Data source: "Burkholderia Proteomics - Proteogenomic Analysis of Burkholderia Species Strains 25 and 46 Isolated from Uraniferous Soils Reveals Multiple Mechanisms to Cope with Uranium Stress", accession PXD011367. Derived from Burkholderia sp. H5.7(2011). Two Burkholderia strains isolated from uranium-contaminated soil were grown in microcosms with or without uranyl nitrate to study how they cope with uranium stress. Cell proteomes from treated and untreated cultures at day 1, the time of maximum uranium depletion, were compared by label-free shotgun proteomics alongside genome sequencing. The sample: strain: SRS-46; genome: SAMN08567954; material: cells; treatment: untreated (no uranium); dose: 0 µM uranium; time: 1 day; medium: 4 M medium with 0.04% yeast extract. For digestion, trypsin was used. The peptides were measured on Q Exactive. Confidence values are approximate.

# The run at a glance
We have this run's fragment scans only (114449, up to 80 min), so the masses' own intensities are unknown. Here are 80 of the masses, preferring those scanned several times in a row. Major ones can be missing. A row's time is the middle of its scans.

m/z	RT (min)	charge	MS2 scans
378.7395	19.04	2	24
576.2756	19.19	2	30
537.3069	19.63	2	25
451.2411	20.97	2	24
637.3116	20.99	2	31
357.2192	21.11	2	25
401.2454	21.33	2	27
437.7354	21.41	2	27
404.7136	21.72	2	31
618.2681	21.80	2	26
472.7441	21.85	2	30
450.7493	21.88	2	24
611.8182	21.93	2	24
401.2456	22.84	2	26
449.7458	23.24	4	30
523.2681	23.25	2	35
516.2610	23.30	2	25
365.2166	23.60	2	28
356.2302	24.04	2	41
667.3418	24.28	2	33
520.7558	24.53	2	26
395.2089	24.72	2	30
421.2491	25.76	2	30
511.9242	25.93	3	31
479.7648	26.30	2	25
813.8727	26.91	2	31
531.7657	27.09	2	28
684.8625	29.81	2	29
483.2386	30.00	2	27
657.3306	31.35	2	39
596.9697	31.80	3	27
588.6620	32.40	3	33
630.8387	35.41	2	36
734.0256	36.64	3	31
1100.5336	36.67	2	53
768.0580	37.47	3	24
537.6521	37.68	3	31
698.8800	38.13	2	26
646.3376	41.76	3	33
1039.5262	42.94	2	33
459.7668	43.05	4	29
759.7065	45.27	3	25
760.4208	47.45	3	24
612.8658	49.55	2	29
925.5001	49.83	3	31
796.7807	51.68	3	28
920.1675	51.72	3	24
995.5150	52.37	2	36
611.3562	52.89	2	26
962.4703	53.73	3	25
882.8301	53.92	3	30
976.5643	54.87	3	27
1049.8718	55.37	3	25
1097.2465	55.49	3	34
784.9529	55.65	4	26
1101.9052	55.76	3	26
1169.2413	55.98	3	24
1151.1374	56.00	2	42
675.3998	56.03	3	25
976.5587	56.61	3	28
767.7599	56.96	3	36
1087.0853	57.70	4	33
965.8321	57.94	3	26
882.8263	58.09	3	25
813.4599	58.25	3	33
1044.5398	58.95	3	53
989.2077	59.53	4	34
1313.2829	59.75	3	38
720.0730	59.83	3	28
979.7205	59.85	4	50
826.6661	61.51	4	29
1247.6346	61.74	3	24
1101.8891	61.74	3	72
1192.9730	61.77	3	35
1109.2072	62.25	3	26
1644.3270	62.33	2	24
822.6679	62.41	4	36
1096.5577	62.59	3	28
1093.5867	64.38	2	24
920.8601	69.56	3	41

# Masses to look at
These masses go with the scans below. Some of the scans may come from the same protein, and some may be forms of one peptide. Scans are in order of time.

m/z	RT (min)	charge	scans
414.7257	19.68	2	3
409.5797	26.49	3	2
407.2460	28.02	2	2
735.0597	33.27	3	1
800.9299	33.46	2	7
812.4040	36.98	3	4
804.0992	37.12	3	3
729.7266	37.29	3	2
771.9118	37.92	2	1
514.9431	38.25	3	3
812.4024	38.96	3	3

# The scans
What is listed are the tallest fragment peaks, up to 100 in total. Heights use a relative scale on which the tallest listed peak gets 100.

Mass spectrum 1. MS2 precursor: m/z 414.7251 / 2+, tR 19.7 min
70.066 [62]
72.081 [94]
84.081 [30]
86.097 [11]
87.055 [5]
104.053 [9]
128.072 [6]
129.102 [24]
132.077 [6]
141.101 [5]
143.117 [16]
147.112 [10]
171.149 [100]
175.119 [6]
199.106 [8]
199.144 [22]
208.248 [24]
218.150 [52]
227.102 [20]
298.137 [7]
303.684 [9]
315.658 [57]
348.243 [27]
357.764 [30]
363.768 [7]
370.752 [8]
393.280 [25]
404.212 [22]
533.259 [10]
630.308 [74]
Peak identities: 147.112 y1+ | 218.150 y2+ | 404.212 y4+ | 533.259 y5+ | 630.308 y6+ | 315.658 y6++ | 199.144 b2+ | 129.102 y1-H2O+ | 171.149 a2+ | 199.106 PE-CO internal | 227.102 PE internal | 298.137 PEA internal | 70.066 imm. P | 72.081 imm. V | 84.081 imm. K-NH3
Peptide: VVPEADAK (confident, 99%)

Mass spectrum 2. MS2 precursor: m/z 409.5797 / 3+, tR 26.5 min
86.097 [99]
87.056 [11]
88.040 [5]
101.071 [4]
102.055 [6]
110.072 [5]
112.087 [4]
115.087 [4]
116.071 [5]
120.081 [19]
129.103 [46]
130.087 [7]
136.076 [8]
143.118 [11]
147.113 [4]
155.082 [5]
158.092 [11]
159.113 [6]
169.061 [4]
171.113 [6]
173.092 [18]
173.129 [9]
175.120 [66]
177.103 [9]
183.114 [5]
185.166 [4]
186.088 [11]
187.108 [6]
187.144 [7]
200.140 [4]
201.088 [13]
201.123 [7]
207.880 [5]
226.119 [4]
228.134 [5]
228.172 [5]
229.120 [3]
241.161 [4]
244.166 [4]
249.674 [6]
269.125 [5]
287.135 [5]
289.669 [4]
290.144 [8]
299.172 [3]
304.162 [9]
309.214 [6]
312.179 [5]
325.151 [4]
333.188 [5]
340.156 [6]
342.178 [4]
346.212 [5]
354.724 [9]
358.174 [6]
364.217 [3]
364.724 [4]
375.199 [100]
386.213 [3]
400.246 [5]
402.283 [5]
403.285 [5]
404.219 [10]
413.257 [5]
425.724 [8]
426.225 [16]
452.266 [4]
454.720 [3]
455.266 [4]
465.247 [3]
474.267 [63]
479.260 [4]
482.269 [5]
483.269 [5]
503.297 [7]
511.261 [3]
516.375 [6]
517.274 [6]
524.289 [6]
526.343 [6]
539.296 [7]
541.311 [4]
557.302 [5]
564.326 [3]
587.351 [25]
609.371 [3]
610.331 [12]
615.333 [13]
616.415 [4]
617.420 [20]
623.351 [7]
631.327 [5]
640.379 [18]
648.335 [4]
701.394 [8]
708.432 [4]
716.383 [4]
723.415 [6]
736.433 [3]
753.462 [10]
Peak identities: 175.120 y1+ | 304.162 y2+ | 375.199 y3+ | 474.267 y4+ | 587.351 y5+ | 701.394 y6+ | 564.326 y10++ | 228.172 b2+ | 640.379 b6+ | 753.462 b7+ | 158.092 y1-NH3+ | 287.135 y2-NH3+ | 358.174 y3-NH3+ | 623.351 b6-NH3+ | 312.179 b6-NH3++ | 736.433 b7-NH3+ | 143.118 VA-CO internal | 171.113 VA internal | 173.092 AE-CO internal | 186.088 GQ internal | 200.140 LN-CO internal | 201.088 AE internal | 228.134 LN internal | 299.172 GQL internal | 86.097 imm. L/I | 87.056 imm. N | 101.071 imm. Q | 102.055 imm. E | 112.087 imm. R-NH3
Peptide: VKGQLNLVAER (confident, 99%)

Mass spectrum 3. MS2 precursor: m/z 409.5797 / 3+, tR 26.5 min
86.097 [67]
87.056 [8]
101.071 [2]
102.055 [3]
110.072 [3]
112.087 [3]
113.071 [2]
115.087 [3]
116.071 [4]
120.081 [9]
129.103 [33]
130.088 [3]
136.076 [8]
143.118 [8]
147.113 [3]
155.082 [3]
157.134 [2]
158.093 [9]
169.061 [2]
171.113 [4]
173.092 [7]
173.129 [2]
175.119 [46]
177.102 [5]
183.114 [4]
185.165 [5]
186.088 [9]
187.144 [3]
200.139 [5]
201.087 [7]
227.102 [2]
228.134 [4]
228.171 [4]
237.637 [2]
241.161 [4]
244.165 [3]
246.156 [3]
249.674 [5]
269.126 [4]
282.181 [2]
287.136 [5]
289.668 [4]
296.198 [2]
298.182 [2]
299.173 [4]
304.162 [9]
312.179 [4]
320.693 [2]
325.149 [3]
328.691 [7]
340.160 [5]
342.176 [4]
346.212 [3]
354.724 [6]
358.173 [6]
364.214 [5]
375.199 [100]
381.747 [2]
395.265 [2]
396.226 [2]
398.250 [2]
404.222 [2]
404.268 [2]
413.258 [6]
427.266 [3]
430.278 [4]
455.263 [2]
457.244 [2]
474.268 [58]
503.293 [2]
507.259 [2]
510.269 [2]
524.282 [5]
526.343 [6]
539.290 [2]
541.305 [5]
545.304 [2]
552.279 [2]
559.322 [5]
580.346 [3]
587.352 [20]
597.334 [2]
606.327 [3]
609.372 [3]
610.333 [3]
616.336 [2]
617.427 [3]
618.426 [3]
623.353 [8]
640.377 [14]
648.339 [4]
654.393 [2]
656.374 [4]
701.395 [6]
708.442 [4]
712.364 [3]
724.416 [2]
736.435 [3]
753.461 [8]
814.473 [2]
The same precursor as scan 2 and at about the same time. Shared peaks include that scan's b6+, b7+, y1+, y2+, y3+, y4+, y5+ and y6+.
Peak identities: 175.119 y1+ | 304.162 y2+ | 375.199 y3+ | 474.268 y4+ | 237.637 y4++ | 587.352 y5+ | 701.395 y6+ | 814.473 y7+ | 228.171 b2+ | 640.377 b6+ | 320.693 b6++ | 753.461 b7+ | 158.093 y1-NH3+ | 287.136 y2-NH3+ | 358.173 y3-NH3+ | 457.244 y4-NH3+ | 396.226 b4-NH3+ | 623.353 b6-NH3+ | 312.179 b6-NH3++ | 736.435 b7-NH3+ | 143.118 VA-CO internal | 171.113 VA internal | 173.092 AE-CO internal | 186.088 GQ internal | 200.139 LN-CO internal | 201.087 AE internal | 228.134 LN internal | 299.173 GQL internal | 427.266 KGQL internal | 86.097 imm. L/I | 87.056 imm. N | 101.071 imm. Q | 102.055 imm. E | 112.087 imm. R-NH3
Peptide: VKGQLNLVAER (confident, 98%)

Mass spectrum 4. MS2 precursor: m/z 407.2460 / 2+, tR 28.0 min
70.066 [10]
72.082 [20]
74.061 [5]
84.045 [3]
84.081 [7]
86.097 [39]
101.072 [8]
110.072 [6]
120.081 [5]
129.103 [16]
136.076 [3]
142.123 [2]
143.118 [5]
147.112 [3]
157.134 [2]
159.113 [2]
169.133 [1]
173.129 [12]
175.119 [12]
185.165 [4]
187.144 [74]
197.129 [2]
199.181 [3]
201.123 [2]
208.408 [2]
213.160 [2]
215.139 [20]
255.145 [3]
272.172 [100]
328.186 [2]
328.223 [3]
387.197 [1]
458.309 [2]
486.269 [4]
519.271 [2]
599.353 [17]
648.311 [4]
Peak identities: 175.119 y1+ | 272.172 y2+ | 387.197 y3+ | 486.269 y4+ | 599.353 y5+ | 215.139 b2+ | 328.223 b3+ | 255.145 y2-NH3+ | 197.129 b2-H2O+ | 74.061 a1+ | 187.144 a2+ | 185.165 IV-CO internal | 213.160 IV internal | 328.186 IVD internal | 70.066 imm. P | 72.082 imm. V | 86.097 imm. L/I
Peptide: TIIVDPR (fairly confident, 90%); TLLVDPR (doubtful, 5%)
These differ only by I and L, which have the same mass.

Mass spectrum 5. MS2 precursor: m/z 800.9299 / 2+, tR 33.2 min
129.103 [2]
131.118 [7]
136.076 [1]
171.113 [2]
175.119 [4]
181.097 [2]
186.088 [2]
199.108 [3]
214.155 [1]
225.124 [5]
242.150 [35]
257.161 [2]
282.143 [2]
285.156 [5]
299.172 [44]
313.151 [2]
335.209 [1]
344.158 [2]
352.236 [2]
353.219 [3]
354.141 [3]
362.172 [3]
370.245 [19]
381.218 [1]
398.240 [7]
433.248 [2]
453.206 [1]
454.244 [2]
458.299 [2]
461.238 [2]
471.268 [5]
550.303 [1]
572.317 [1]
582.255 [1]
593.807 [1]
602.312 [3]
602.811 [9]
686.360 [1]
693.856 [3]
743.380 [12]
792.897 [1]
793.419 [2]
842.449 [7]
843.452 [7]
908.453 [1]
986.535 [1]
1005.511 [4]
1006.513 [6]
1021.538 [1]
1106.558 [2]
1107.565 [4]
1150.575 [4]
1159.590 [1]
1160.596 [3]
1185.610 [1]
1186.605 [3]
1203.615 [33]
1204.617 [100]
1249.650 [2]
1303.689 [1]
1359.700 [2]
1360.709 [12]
Peak identities: 175.119 y1+ | 471.268 y4+ | 572.317 y5+ | 686.360 y6+ | 743.380 y7+ | 842.449 y8+ | 1005.511 y9+ | 1106.558 y10+ | 1203.615 y11+ | 602.312 y11++ | 1359.700 y13+ | 242.150 b2+ | 299.172 b3+ | 398.240 b4+ | 454.244 y4-NH3+ | 1185.610 y11-H2O+ | 225.124 b2-NH3+ | 282.143 b3-NH3+ | 381.218 b4-NH3+ | 214.155 a2+ | 370.245 a4+ | 171.113 PT-CO internal | 181.097 PT-H2O internal | 186.088 QG internal | 199.108 PT internal | 285.156 QGV internal | 313.151 NTP internal | 344.158 PTY-H2O internal | 362.172 PTY internal | 461.238 VPTY internal | 136.076 imm. Y | 843.452 y8+ M+1
Peptide: LQGVPTYVGNTPQAR (confident, 99%)

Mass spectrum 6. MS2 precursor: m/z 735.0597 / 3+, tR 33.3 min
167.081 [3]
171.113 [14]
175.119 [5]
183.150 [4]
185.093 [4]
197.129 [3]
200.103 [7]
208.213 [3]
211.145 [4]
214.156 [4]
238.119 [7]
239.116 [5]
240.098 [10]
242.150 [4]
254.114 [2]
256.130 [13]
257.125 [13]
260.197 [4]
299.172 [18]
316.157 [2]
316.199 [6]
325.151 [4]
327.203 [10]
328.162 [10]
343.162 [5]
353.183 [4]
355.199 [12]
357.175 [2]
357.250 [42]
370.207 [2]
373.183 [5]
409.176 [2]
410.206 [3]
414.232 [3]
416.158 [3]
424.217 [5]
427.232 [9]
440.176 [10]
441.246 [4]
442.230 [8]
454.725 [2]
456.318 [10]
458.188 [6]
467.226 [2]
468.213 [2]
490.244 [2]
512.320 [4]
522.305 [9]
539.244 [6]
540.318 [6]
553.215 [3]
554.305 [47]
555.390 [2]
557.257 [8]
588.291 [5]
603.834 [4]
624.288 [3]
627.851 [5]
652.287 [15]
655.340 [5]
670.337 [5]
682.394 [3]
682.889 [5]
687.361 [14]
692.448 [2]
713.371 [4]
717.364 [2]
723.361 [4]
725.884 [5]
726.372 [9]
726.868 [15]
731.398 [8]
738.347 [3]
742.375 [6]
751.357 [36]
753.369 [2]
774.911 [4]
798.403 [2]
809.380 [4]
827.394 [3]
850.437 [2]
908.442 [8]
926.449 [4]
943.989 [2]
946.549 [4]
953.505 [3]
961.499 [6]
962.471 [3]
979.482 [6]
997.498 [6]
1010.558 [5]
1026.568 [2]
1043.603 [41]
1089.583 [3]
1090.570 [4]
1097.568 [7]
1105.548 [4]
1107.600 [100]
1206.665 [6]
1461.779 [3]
Peak identities: 260.197 y2+ | 357.250 y3+ | 456.318 y4+ | 555.390 y5+ | 692.448 y6+ | 1010.558 y9+ | 1107.600 y10+ | 554.305 y10++ | 1206.665 y11+ | 603.834 y11++ | 441.246 b4+ | 997.498 b10+ | 946.549 y9-CH4SO+ | 1043.603 y10-CH4SO+ | 1090.570 y10-NH3+ | 522.305 y10-CH4SO++ | 424.217 b4-NH3+ | 979.482 b10-H2O+ | 328.162 AQQ internal | 357.175 QLD internal | 370.207 QQL internal | 416.158 PGNM(+15.99) internal | 553.215 PGNM(+15.99)H internal | 652.287 PGNM(+15.99)HV internal
Peptide: LAQQLDSPSGVPGNM(+15.99)HVVPLK (confident, 99%)

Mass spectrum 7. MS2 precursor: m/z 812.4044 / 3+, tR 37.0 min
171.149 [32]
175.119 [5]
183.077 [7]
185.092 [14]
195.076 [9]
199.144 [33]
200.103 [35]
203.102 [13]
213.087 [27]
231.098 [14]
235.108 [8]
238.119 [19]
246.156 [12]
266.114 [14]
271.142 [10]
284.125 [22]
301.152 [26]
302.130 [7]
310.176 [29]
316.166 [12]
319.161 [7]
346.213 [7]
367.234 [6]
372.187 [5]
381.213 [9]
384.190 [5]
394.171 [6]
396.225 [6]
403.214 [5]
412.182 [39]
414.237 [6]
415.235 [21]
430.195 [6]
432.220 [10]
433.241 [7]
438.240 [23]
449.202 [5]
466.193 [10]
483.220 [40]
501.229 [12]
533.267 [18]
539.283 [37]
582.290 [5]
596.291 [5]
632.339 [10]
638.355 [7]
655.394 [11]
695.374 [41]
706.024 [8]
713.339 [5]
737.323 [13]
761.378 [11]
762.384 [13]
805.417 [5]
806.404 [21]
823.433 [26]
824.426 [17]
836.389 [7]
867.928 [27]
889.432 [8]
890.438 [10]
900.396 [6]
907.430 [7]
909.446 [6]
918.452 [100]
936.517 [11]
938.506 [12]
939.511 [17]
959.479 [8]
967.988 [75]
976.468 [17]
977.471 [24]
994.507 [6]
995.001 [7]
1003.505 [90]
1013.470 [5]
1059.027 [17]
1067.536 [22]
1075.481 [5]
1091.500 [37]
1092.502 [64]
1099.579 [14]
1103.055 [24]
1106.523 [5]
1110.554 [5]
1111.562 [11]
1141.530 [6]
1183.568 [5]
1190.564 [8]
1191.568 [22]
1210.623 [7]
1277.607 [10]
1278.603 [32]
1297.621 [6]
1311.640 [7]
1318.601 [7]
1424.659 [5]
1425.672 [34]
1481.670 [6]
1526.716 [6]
Peak identities: 310.176 y2+ | 381.213 y3+ | 438.240 y4+ | 539.283 y5+ | 638.355 y6+ | 695.374 y7+ | 823.433 y8+ | 936.517 y9+ | 1099.579 y10+ | 867.928 y15++ | 967.988 y17++ | 1003.505 y18++ | 1067.536 y19++ | 1103.055 y20++ | 301.152 b3+ | 805.417 y8-H2O+ | 403.214 y8-H2O++ | 959.479 y17-NH3++ | 994.507 y18-H2O++ | 995.001 y18-NH3++ | 1059.027 y19-NH3++ | 213.087 b2-NH3+ | 284.125 b3-NH3+ | 412.182 b4-NH3+ | 483.220 b5-NH3+ | 1318.601 b12-NH3+ | 1481.670 b13-NH3+ | 200.103 AQ internal | 235.108 AY internal | 271.142 AQA internal | 372.187 TAQA internal
Peptide: QTAQAISSNRYDYIQGVTGAYK via the M+1 peak (fairly confident, 90%)

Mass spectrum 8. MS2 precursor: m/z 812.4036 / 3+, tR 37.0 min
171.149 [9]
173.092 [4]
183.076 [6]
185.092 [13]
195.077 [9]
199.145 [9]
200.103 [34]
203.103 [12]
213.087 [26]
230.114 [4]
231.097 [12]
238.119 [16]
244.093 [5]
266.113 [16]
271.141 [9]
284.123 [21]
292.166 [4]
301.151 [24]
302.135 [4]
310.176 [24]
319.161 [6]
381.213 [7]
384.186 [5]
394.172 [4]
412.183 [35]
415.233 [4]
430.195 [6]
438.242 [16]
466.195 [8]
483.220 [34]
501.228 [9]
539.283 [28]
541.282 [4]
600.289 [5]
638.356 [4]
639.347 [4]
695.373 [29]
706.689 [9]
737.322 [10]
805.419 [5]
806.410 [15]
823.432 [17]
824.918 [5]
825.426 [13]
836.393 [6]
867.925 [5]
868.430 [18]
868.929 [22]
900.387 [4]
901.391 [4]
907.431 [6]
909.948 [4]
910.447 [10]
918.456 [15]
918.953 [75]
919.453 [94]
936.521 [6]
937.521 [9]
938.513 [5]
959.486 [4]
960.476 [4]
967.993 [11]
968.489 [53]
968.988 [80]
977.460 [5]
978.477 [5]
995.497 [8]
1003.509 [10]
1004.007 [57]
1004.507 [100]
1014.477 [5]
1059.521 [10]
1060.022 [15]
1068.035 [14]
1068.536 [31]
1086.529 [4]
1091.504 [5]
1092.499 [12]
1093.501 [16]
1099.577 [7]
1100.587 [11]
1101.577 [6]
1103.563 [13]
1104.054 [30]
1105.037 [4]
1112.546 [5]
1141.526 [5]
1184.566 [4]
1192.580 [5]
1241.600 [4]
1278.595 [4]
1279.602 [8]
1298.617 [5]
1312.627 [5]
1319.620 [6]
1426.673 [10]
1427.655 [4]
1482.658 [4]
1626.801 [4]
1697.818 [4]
Peak identities: 310.176 y2+ | 381.213 y3+ | 438.242 y4+ | 539.283 y5+ | 638.356 y6+ | 695.373 y7+ | 823.432 y8+ | 936.521 y9+ | 1099.577 y10+ | 867.925 y15++ | 967.993 y17++ | 1003.509 y18++ | 231.097 b2+ | 302.135 b3+ | 430.195 b4+ | 501.228 b5+ | 292.166 y2-H2O+ | 805.419 y8-H2O+ | 541.282 y10-H2O++ | 959.486 y17-NH3++ | 213.087 b2-H2O+ | 284.123 b3-H2O+ | 412.183 b4-H2O+ | 483.220 b5-H2O+ | 1482.658 b13-NH3+ | 203.103 a2+ | 806.410 p-H2O+++ | 230.114 TGA internal | 271.141 AQA internal | 301.151 TAQ internal
Peptide: Q(+0.98)TAQAISSNRYDYIQGVTGAYK (fairly confident, 85%); QTAQ(+0.98)AISSNRYDYIQGVTGAYK (doubtful, 10%)
These differ only in where the modification sits.

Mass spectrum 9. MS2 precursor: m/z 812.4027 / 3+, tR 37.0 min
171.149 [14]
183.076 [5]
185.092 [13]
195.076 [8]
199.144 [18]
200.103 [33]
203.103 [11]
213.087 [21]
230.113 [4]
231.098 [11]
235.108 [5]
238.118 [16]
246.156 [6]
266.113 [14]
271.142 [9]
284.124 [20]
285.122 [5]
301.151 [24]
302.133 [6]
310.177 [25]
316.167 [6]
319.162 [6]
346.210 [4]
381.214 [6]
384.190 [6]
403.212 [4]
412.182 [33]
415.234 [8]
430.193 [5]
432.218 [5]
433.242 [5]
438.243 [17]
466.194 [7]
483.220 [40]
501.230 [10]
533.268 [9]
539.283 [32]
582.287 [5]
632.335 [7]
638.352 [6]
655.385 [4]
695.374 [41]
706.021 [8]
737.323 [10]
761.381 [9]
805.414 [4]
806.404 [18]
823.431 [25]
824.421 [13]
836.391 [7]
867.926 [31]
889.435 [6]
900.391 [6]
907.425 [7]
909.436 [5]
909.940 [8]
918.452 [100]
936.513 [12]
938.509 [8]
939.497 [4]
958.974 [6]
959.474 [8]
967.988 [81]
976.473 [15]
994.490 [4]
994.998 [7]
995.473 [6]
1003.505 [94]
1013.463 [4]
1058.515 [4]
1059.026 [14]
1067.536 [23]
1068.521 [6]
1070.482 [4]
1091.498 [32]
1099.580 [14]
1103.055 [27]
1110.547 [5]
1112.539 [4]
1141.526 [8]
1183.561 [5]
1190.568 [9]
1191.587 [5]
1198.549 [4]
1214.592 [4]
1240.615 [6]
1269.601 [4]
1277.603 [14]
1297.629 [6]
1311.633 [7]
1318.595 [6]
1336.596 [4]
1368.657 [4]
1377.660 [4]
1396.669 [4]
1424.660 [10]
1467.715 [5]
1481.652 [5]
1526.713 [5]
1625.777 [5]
Peak identities: 310.177 y2+ | 381.214 y3+ | 539.283 y5+ | 638.352 y6+ | 695.374 y7+ | 823.431 y8+ | 936.513 y9+ | 1099.580 y10+ | 1377.660 y12+ | 824.421 y14++ | 867.926 y15++ | 967.988 y17++ | 1003.505 y18++ | 1067.536 y19++ | 1103.055 y20++ | 230.113 b2+ | 301.151 b3+ | 805.414 y8-H2O+ | 403.212 y8-H2O++ | 958.974 y17-H2O++ | 959.474 y17-NH3++ | 994.490 y18-H2O++ | 994.998 y18-NH3++ | 1059.026 y19-NH3++ | 213.087 b2-NH3+ | 284.124 b3-NH3+ | 412.182 b4-NH3+ | 483.220 b5-NH3+ | 1318.595 b12-NH3+ | 1481.652 b13-NH3+ | 200.103 AQ internal | 235.108 AY internal | 271.142 AQA internal
Peptide: QTAQAISSNRYDYIQGVTGAYK via the M+1 peak (fairly confident, 90%)

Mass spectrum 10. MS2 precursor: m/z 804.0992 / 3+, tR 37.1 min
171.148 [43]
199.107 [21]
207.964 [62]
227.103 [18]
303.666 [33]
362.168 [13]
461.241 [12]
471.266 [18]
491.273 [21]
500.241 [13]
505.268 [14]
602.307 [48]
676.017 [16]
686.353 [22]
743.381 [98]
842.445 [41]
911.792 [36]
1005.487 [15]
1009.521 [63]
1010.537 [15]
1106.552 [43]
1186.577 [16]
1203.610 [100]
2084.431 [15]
Relative to scan 5, the neutral mass is about 809.43 Da heavier. Recurring here: that scan's y4+, y6+, y7+, y8+, y10+, y11+ and y11++.
Peak identities: 471.266 y4+ | 686.353 y6+ | 743.381 y7+ | 842.445 y8+ | 1106.552 y10+ | 1203.610 y11+ | 602.307 y11++ | 1186.577 y11-NH3+ | 171.148 a2+ | 199.107 PT internal | 227.103 PE internal | 362.168 PTY internal | 461.241 VPTY internal
Peptide: VVPEADAKLQGVPTYVGNTPQAR (fairly confident, 90%)

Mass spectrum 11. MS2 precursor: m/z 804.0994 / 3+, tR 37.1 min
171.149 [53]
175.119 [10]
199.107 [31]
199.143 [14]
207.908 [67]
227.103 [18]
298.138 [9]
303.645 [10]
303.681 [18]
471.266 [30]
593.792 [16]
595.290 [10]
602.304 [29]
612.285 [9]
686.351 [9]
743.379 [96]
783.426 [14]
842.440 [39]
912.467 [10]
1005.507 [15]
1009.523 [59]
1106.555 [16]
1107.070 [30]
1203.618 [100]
The same precursor as scan 10 and at about the same time. Shared peaks include scan 10's y4+, y6+, y7+, y8+, y10+, y11+ and y11++.
Peak identities: 175.119 y1+ | 471.266 y4+ | 686.351 y6+ | 743.379 y7+ | 842.440 y8+ | 1005.507 y9+ | 1106.555 y10+ | 1203.618 y11+ | 602.304 y11++ | 199.143 b2+ | 593.792 y11-NH3++ | 171.149 a2+ | 199.107 PT internal | 227.103 PE internal | 298.138 PEA internal
Peptide: VVPEADAKLQGVPTYVGNTPQAR (fairly confident, 90%)

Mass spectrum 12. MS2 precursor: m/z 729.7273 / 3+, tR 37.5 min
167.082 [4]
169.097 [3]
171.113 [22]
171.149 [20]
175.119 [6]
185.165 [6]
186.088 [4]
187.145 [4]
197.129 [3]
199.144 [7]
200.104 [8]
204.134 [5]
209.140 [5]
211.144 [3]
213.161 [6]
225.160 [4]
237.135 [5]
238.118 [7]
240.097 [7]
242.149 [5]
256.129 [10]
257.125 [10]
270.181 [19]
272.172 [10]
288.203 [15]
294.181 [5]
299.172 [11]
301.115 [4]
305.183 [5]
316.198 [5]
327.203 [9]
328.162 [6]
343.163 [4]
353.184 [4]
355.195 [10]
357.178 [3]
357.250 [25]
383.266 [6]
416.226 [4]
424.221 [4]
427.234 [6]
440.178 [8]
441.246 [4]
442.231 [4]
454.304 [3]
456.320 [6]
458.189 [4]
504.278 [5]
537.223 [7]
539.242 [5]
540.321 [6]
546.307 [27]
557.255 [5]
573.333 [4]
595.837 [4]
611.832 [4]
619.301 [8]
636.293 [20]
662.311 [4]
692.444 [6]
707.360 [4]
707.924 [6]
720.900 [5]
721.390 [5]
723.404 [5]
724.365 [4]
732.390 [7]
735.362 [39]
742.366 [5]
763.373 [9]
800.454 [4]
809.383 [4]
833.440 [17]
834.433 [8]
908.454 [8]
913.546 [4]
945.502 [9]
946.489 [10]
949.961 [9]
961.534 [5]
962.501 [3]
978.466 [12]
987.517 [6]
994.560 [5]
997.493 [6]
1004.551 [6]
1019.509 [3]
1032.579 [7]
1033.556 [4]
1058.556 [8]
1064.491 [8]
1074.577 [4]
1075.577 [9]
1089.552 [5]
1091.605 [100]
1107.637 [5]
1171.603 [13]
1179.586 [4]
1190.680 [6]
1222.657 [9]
Relative to scan 6, this peptide measures about 16.00 Da lighter. Shared peaks include scan 6's b4+, b10+, y3+, y4+ and y6+. Shifted by that mass, divided by the ion's charge: that scan's y9+ to 994.560, y10+ to 1091.605, y10++ to 546.307, y11+ to 1190.680, y11++ to 595.837.
Peak identities: 357.250 y3+ | 456.320 y4+ | 692.444 y6+ | 994.560 y9+ | 1091.605 y10+ | 546.307 y10++ | 1190.680 y11+ | 595.837 y11++ | 441.246 b4+ | 997.493 b10+ | 1074.577 y10-NH3+ | 424.221 b4-NH3+ | 328.162 AQQ internal | 357.178 QLD internal | 537.223 PGNMH internal | 636.293 PGNMHV internal
Peptide: LAQQLDSPSGVPGNMHVVPLK (fairly confident, 90%)

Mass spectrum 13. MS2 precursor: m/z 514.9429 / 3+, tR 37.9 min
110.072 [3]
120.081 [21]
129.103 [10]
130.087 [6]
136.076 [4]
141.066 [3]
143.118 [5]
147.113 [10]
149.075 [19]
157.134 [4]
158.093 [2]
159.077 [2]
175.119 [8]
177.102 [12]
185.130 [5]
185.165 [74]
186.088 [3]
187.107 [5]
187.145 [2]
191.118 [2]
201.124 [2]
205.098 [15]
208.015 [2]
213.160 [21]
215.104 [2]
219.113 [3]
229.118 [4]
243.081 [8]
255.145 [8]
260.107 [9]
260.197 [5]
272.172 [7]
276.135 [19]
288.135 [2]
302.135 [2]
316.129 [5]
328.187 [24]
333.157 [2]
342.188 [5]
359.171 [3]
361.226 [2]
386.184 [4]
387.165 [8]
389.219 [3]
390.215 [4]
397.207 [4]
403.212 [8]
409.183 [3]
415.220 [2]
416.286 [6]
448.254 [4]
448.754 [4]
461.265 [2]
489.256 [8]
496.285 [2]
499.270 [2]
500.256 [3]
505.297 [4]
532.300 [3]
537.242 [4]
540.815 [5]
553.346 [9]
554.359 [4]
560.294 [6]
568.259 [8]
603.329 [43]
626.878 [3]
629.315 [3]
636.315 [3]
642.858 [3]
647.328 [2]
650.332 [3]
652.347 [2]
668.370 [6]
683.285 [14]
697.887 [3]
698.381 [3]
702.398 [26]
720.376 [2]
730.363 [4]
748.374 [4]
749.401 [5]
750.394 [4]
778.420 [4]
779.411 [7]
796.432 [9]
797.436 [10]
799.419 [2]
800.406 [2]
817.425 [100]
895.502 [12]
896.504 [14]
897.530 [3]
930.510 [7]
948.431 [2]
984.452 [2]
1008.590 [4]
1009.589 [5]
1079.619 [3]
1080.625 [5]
Peak identities: 147.113 y1+ | 260.197 y2+ | 416.286 y4+ | 553.346 y5+ | 668.370 y6+ | 796.432 y7+ | 895.502 y8+ | 448.254 y8++ | 1008.590 y9+ | 1079.619 y10+ | 260.107 b2+ | 129.103 y1-H2O+ | 130.087 y1-NH3+ | 778.420 y7-H2O+ | 779.411 y7-NH3+ | 496.285 y9-NH3++ | 243.081 b2-NH3+ | 730.363 b7-NH3+ | 110.072 imm. H | 120.081 imm. F
Peptide: MQGFALVQDHGVLK (confident, 99%)

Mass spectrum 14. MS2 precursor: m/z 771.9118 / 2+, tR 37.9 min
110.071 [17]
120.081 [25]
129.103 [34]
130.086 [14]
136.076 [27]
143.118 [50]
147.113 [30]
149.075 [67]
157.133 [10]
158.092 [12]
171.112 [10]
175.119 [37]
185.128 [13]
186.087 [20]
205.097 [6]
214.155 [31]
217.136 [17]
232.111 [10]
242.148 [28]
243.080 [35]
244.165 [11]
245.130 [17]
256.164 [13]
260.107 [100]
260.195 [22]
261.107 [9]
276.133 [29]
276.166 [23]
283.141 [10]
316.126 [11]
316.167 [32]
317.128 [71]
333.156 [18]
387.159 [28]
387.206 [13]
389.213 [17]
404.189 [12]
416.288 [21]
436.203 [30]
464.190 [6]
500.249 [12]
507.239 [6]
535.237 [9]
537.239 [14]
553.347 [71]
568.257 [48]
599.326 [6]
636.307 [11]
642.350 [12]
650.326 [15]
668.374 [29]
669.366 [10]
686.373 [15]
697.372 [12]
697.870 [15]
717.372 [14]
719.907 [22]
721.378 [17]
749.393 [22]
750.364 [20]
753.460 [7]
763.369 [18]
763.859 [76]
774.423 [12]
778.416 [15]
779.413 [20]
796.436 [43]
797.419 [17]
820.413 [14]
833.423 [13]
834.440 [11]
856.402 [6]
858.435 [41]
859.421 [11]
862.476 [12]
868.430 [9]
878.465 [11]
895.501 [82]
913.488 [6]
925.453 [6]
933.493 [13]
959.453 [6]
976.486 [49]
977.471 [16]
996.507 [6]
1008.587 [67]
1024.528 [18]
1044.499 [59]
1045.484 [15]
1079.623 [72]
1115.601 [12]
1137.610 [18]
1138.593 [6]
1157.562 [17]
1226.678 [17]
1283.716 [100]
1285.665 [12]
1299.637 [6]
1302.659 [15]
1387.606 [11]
The same neutral mass as scan 13, at another charge and at about the same time. Recurring here: scan 13's y2+, y4+, y5+, y6+, y7+, y8+, y9+ and y10+.
Peak identities: 147.113 y1+ | 260.195 y2+ | 416.288 y4+ | 553.347 y5+ | 668.374 y6+ | 796.436 y7+ | 895.501 y8+ | 1008.587 y9+ | 1079.623 y10+ | 1283.716 y12+ | 260.107 b2+ | 317.128 b3+ | 535.237 b5+ | 129.103 y1-H2O+ | 130.086 y1-NH3+ | 778.416 y7-H2O+ | 779.413 y7-NH3+ | 697.870 y13-NH3++ | 243.080 b2-NH3+ | 232.111 a2+ | 507.239 a5+ | 157.133 AL-CO internal | 158.092 QG-CO internal | 185.128 AL internal | 186.087 QG internal | 205.097 GF internal | 276.133 GFA internal | 333.156 QGF internal | 110.071 imm. H | 120.081 imm. F
Peptide: MQGFALVQDHGVLK (confident, 99%)

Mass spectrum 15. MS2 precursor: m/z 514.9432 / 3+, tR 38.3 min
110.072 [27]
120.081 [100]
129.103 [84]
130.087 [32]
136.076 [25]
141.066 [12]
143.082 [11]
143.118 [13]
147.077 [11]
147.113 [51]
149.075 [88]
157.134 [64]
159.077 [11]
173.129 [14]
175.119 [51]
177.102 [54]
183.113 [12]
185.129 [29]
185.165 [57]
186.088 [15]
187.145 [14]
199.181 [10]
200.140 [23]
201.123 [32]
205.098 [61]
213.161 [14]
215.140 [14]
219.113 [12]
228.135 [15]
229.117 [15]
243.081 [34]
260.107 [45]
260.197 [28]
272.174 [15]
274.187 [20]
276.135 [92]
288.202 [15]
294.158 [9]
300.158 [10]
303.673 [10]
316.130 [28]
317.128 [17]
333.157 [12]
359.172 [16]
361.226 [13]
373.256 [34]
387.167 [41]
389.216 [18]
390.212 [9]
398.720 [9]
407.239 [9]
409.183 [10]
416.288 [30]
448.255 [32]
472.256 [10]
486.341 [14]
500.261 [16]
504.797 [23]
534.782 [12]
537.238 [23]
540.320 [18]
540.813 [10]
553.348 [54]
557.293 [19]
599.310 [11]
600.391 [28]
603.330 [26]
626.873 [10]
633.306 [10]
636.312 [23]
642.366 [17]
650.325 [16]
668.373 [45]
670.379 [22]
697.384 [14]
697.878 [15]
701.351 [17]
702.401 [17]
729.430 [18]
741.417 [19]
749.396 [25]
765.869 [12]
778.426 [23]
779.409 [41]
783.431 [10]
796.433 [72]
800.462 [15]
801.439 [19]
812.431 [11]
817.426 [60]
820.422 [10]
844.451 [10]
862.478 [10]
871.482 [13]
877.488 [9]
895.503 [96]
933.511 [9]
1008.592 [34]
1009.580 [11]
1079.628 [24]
Same precursor as scan 13 and at about the same time. The peaks in common include scan 13's y4+, y5+, y6+, y7+, y8+, y8++, y9+ and y10+.
Peak identities: 147.113 y1+ | 260.197 y2+ | 416.288 y4+ | 553.348 y5+ | 668.373 y6+ | 796.433 y7+ | 398.720 y7++ | 895.503 y8+ | 448.255 y8++ | 1008.592 y9+ | 504.797 y9++ | 1079.628 y10+ | 540.320 y10++ | 642.366 y12++ | 260.107 b2+ | 317.128 b3+ | 129.103 y1-H2O+ | 130.087 y1-NH3+ | 778.426 y7-H2O+ | 779.409 y7-NH3+ | 877.488 y8-H2O+ | 697.384 y13-H2O++ | 697.878 y13-NH3++ | 243.081 b2-NH3+ | 633.306 b12-H2O++ | 276.135 GFA internal | 294.158 HGV internal | 333.157 QGF internal | 389.216 GFAL internal | 407.239 HGVL internal | 409.183 DHGV internal | 110.072 imm. H | 120.081 imm. F
Peptide: MQGFALVQDHGVLK (confident, 99%)

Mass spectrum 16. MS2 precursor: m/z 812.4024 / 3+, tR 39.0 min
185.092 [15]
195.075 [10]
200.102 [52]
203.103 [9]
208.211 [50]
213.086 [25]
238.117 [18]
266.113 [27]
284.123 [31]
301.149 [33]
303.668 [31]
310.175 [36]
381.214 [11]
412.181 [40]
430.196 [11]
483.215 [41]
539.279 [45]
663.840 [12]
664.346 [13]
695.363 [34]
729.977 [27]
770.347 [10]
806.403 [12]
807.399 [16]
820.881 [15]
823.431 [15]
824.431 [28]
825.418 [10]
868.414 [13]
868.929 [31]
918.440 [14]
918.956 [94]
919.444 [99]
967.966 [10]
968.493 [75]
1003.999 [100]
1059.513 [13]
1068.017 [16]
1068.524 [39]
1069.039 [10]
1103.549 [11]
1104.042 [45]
The same precursor as scan 8, but 2 min later. A modification may sit on another residue here, which would move the fragments between the two sites. Shared peaks include scan 8's y2+, y3+, y5+, y7+ and y8+.
Peak identities: 310.175 y2+ | 381.214 y3+ | 539.279 y5+ | 695.363 y7+ | 823.431 y8+ | 868.414 y15++ | 968.493 y17++ | 1003.999 y18++ | 1068.017 y19++ | 1103.549 y20++ | 301.149 b3+ | 1059.513 y19-NH3++ | 213.086 b2-NH3+ | 284.123 b3-NH3+ | 412.181 b4-NH3+ | 483.215 b5-NH3+ | 806.403 p-H2O+++ | 200.102 AQ internal | 1068.524 y19++ M+1
Peptide: QTAQAISSN(+0.98)RYDYIQGVTGAYK (fairly confident, 85%)

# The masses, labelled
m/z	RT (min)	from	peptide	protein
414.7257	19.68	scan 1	VVPEADAK	Type II secretion system protein GspD (A0A107FBM6)
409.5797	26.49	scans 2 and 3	VKGQLNLVAER	Type II secretion system protein GspD (A0A107FBM6)
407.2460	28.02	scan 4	TIIVDPR	Type II secretion system protein GspD (A0A107FBM6)
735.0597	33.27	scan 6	LAQQLDSPSGVPGNM(+15.99)HVVPLK	Type II secretion system protein GspD (A0A107FBM6)
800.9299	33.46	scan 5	LQGVPTYVGNTPQAR	Type II secretion system protein GspD (A0A107FBM6)
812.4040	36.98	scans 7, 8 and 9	QTAQAISSNRYDYIQGVTGAYK via the M+1 peak	a variant or close relative of Type II secretion system protein GspD (A0A107FBM6)
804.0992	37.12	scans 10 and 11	VVPEADAKLQGVPTYVGNTPQAR	Type II secretion system protein GspD (A0A107FBM6)
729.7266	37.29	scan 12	LAQQLDSPSGVPGNMHVVPLK	Type II secretion system protein GspD (A0A107FBM6)
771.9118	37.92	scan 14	MQGFALVQDHGVLK	Type II secretion system protein GspD (A0A107FBM6)
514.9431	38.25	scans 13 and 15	MQGFALVQDHGVLK	Type II secretion system protein GspD (A0A107FBM6)
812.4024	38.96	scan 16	QTAQAISSN(+0.98)RYDYIQGVTGAYK	a variant or close relative of Type II secretion system protein GspD (A0A107FBM6)

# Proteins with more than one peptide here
- Scans 1, 2, 3, 4, 5, 6, 7, 8, 9, 10, 11, 12, 13, 14, 15 and 16: 8 peptides of Type II secretion system protein GspD (WL73_06540, A0A107FBM6, Burkholderia ubonensis) or of its close relatives.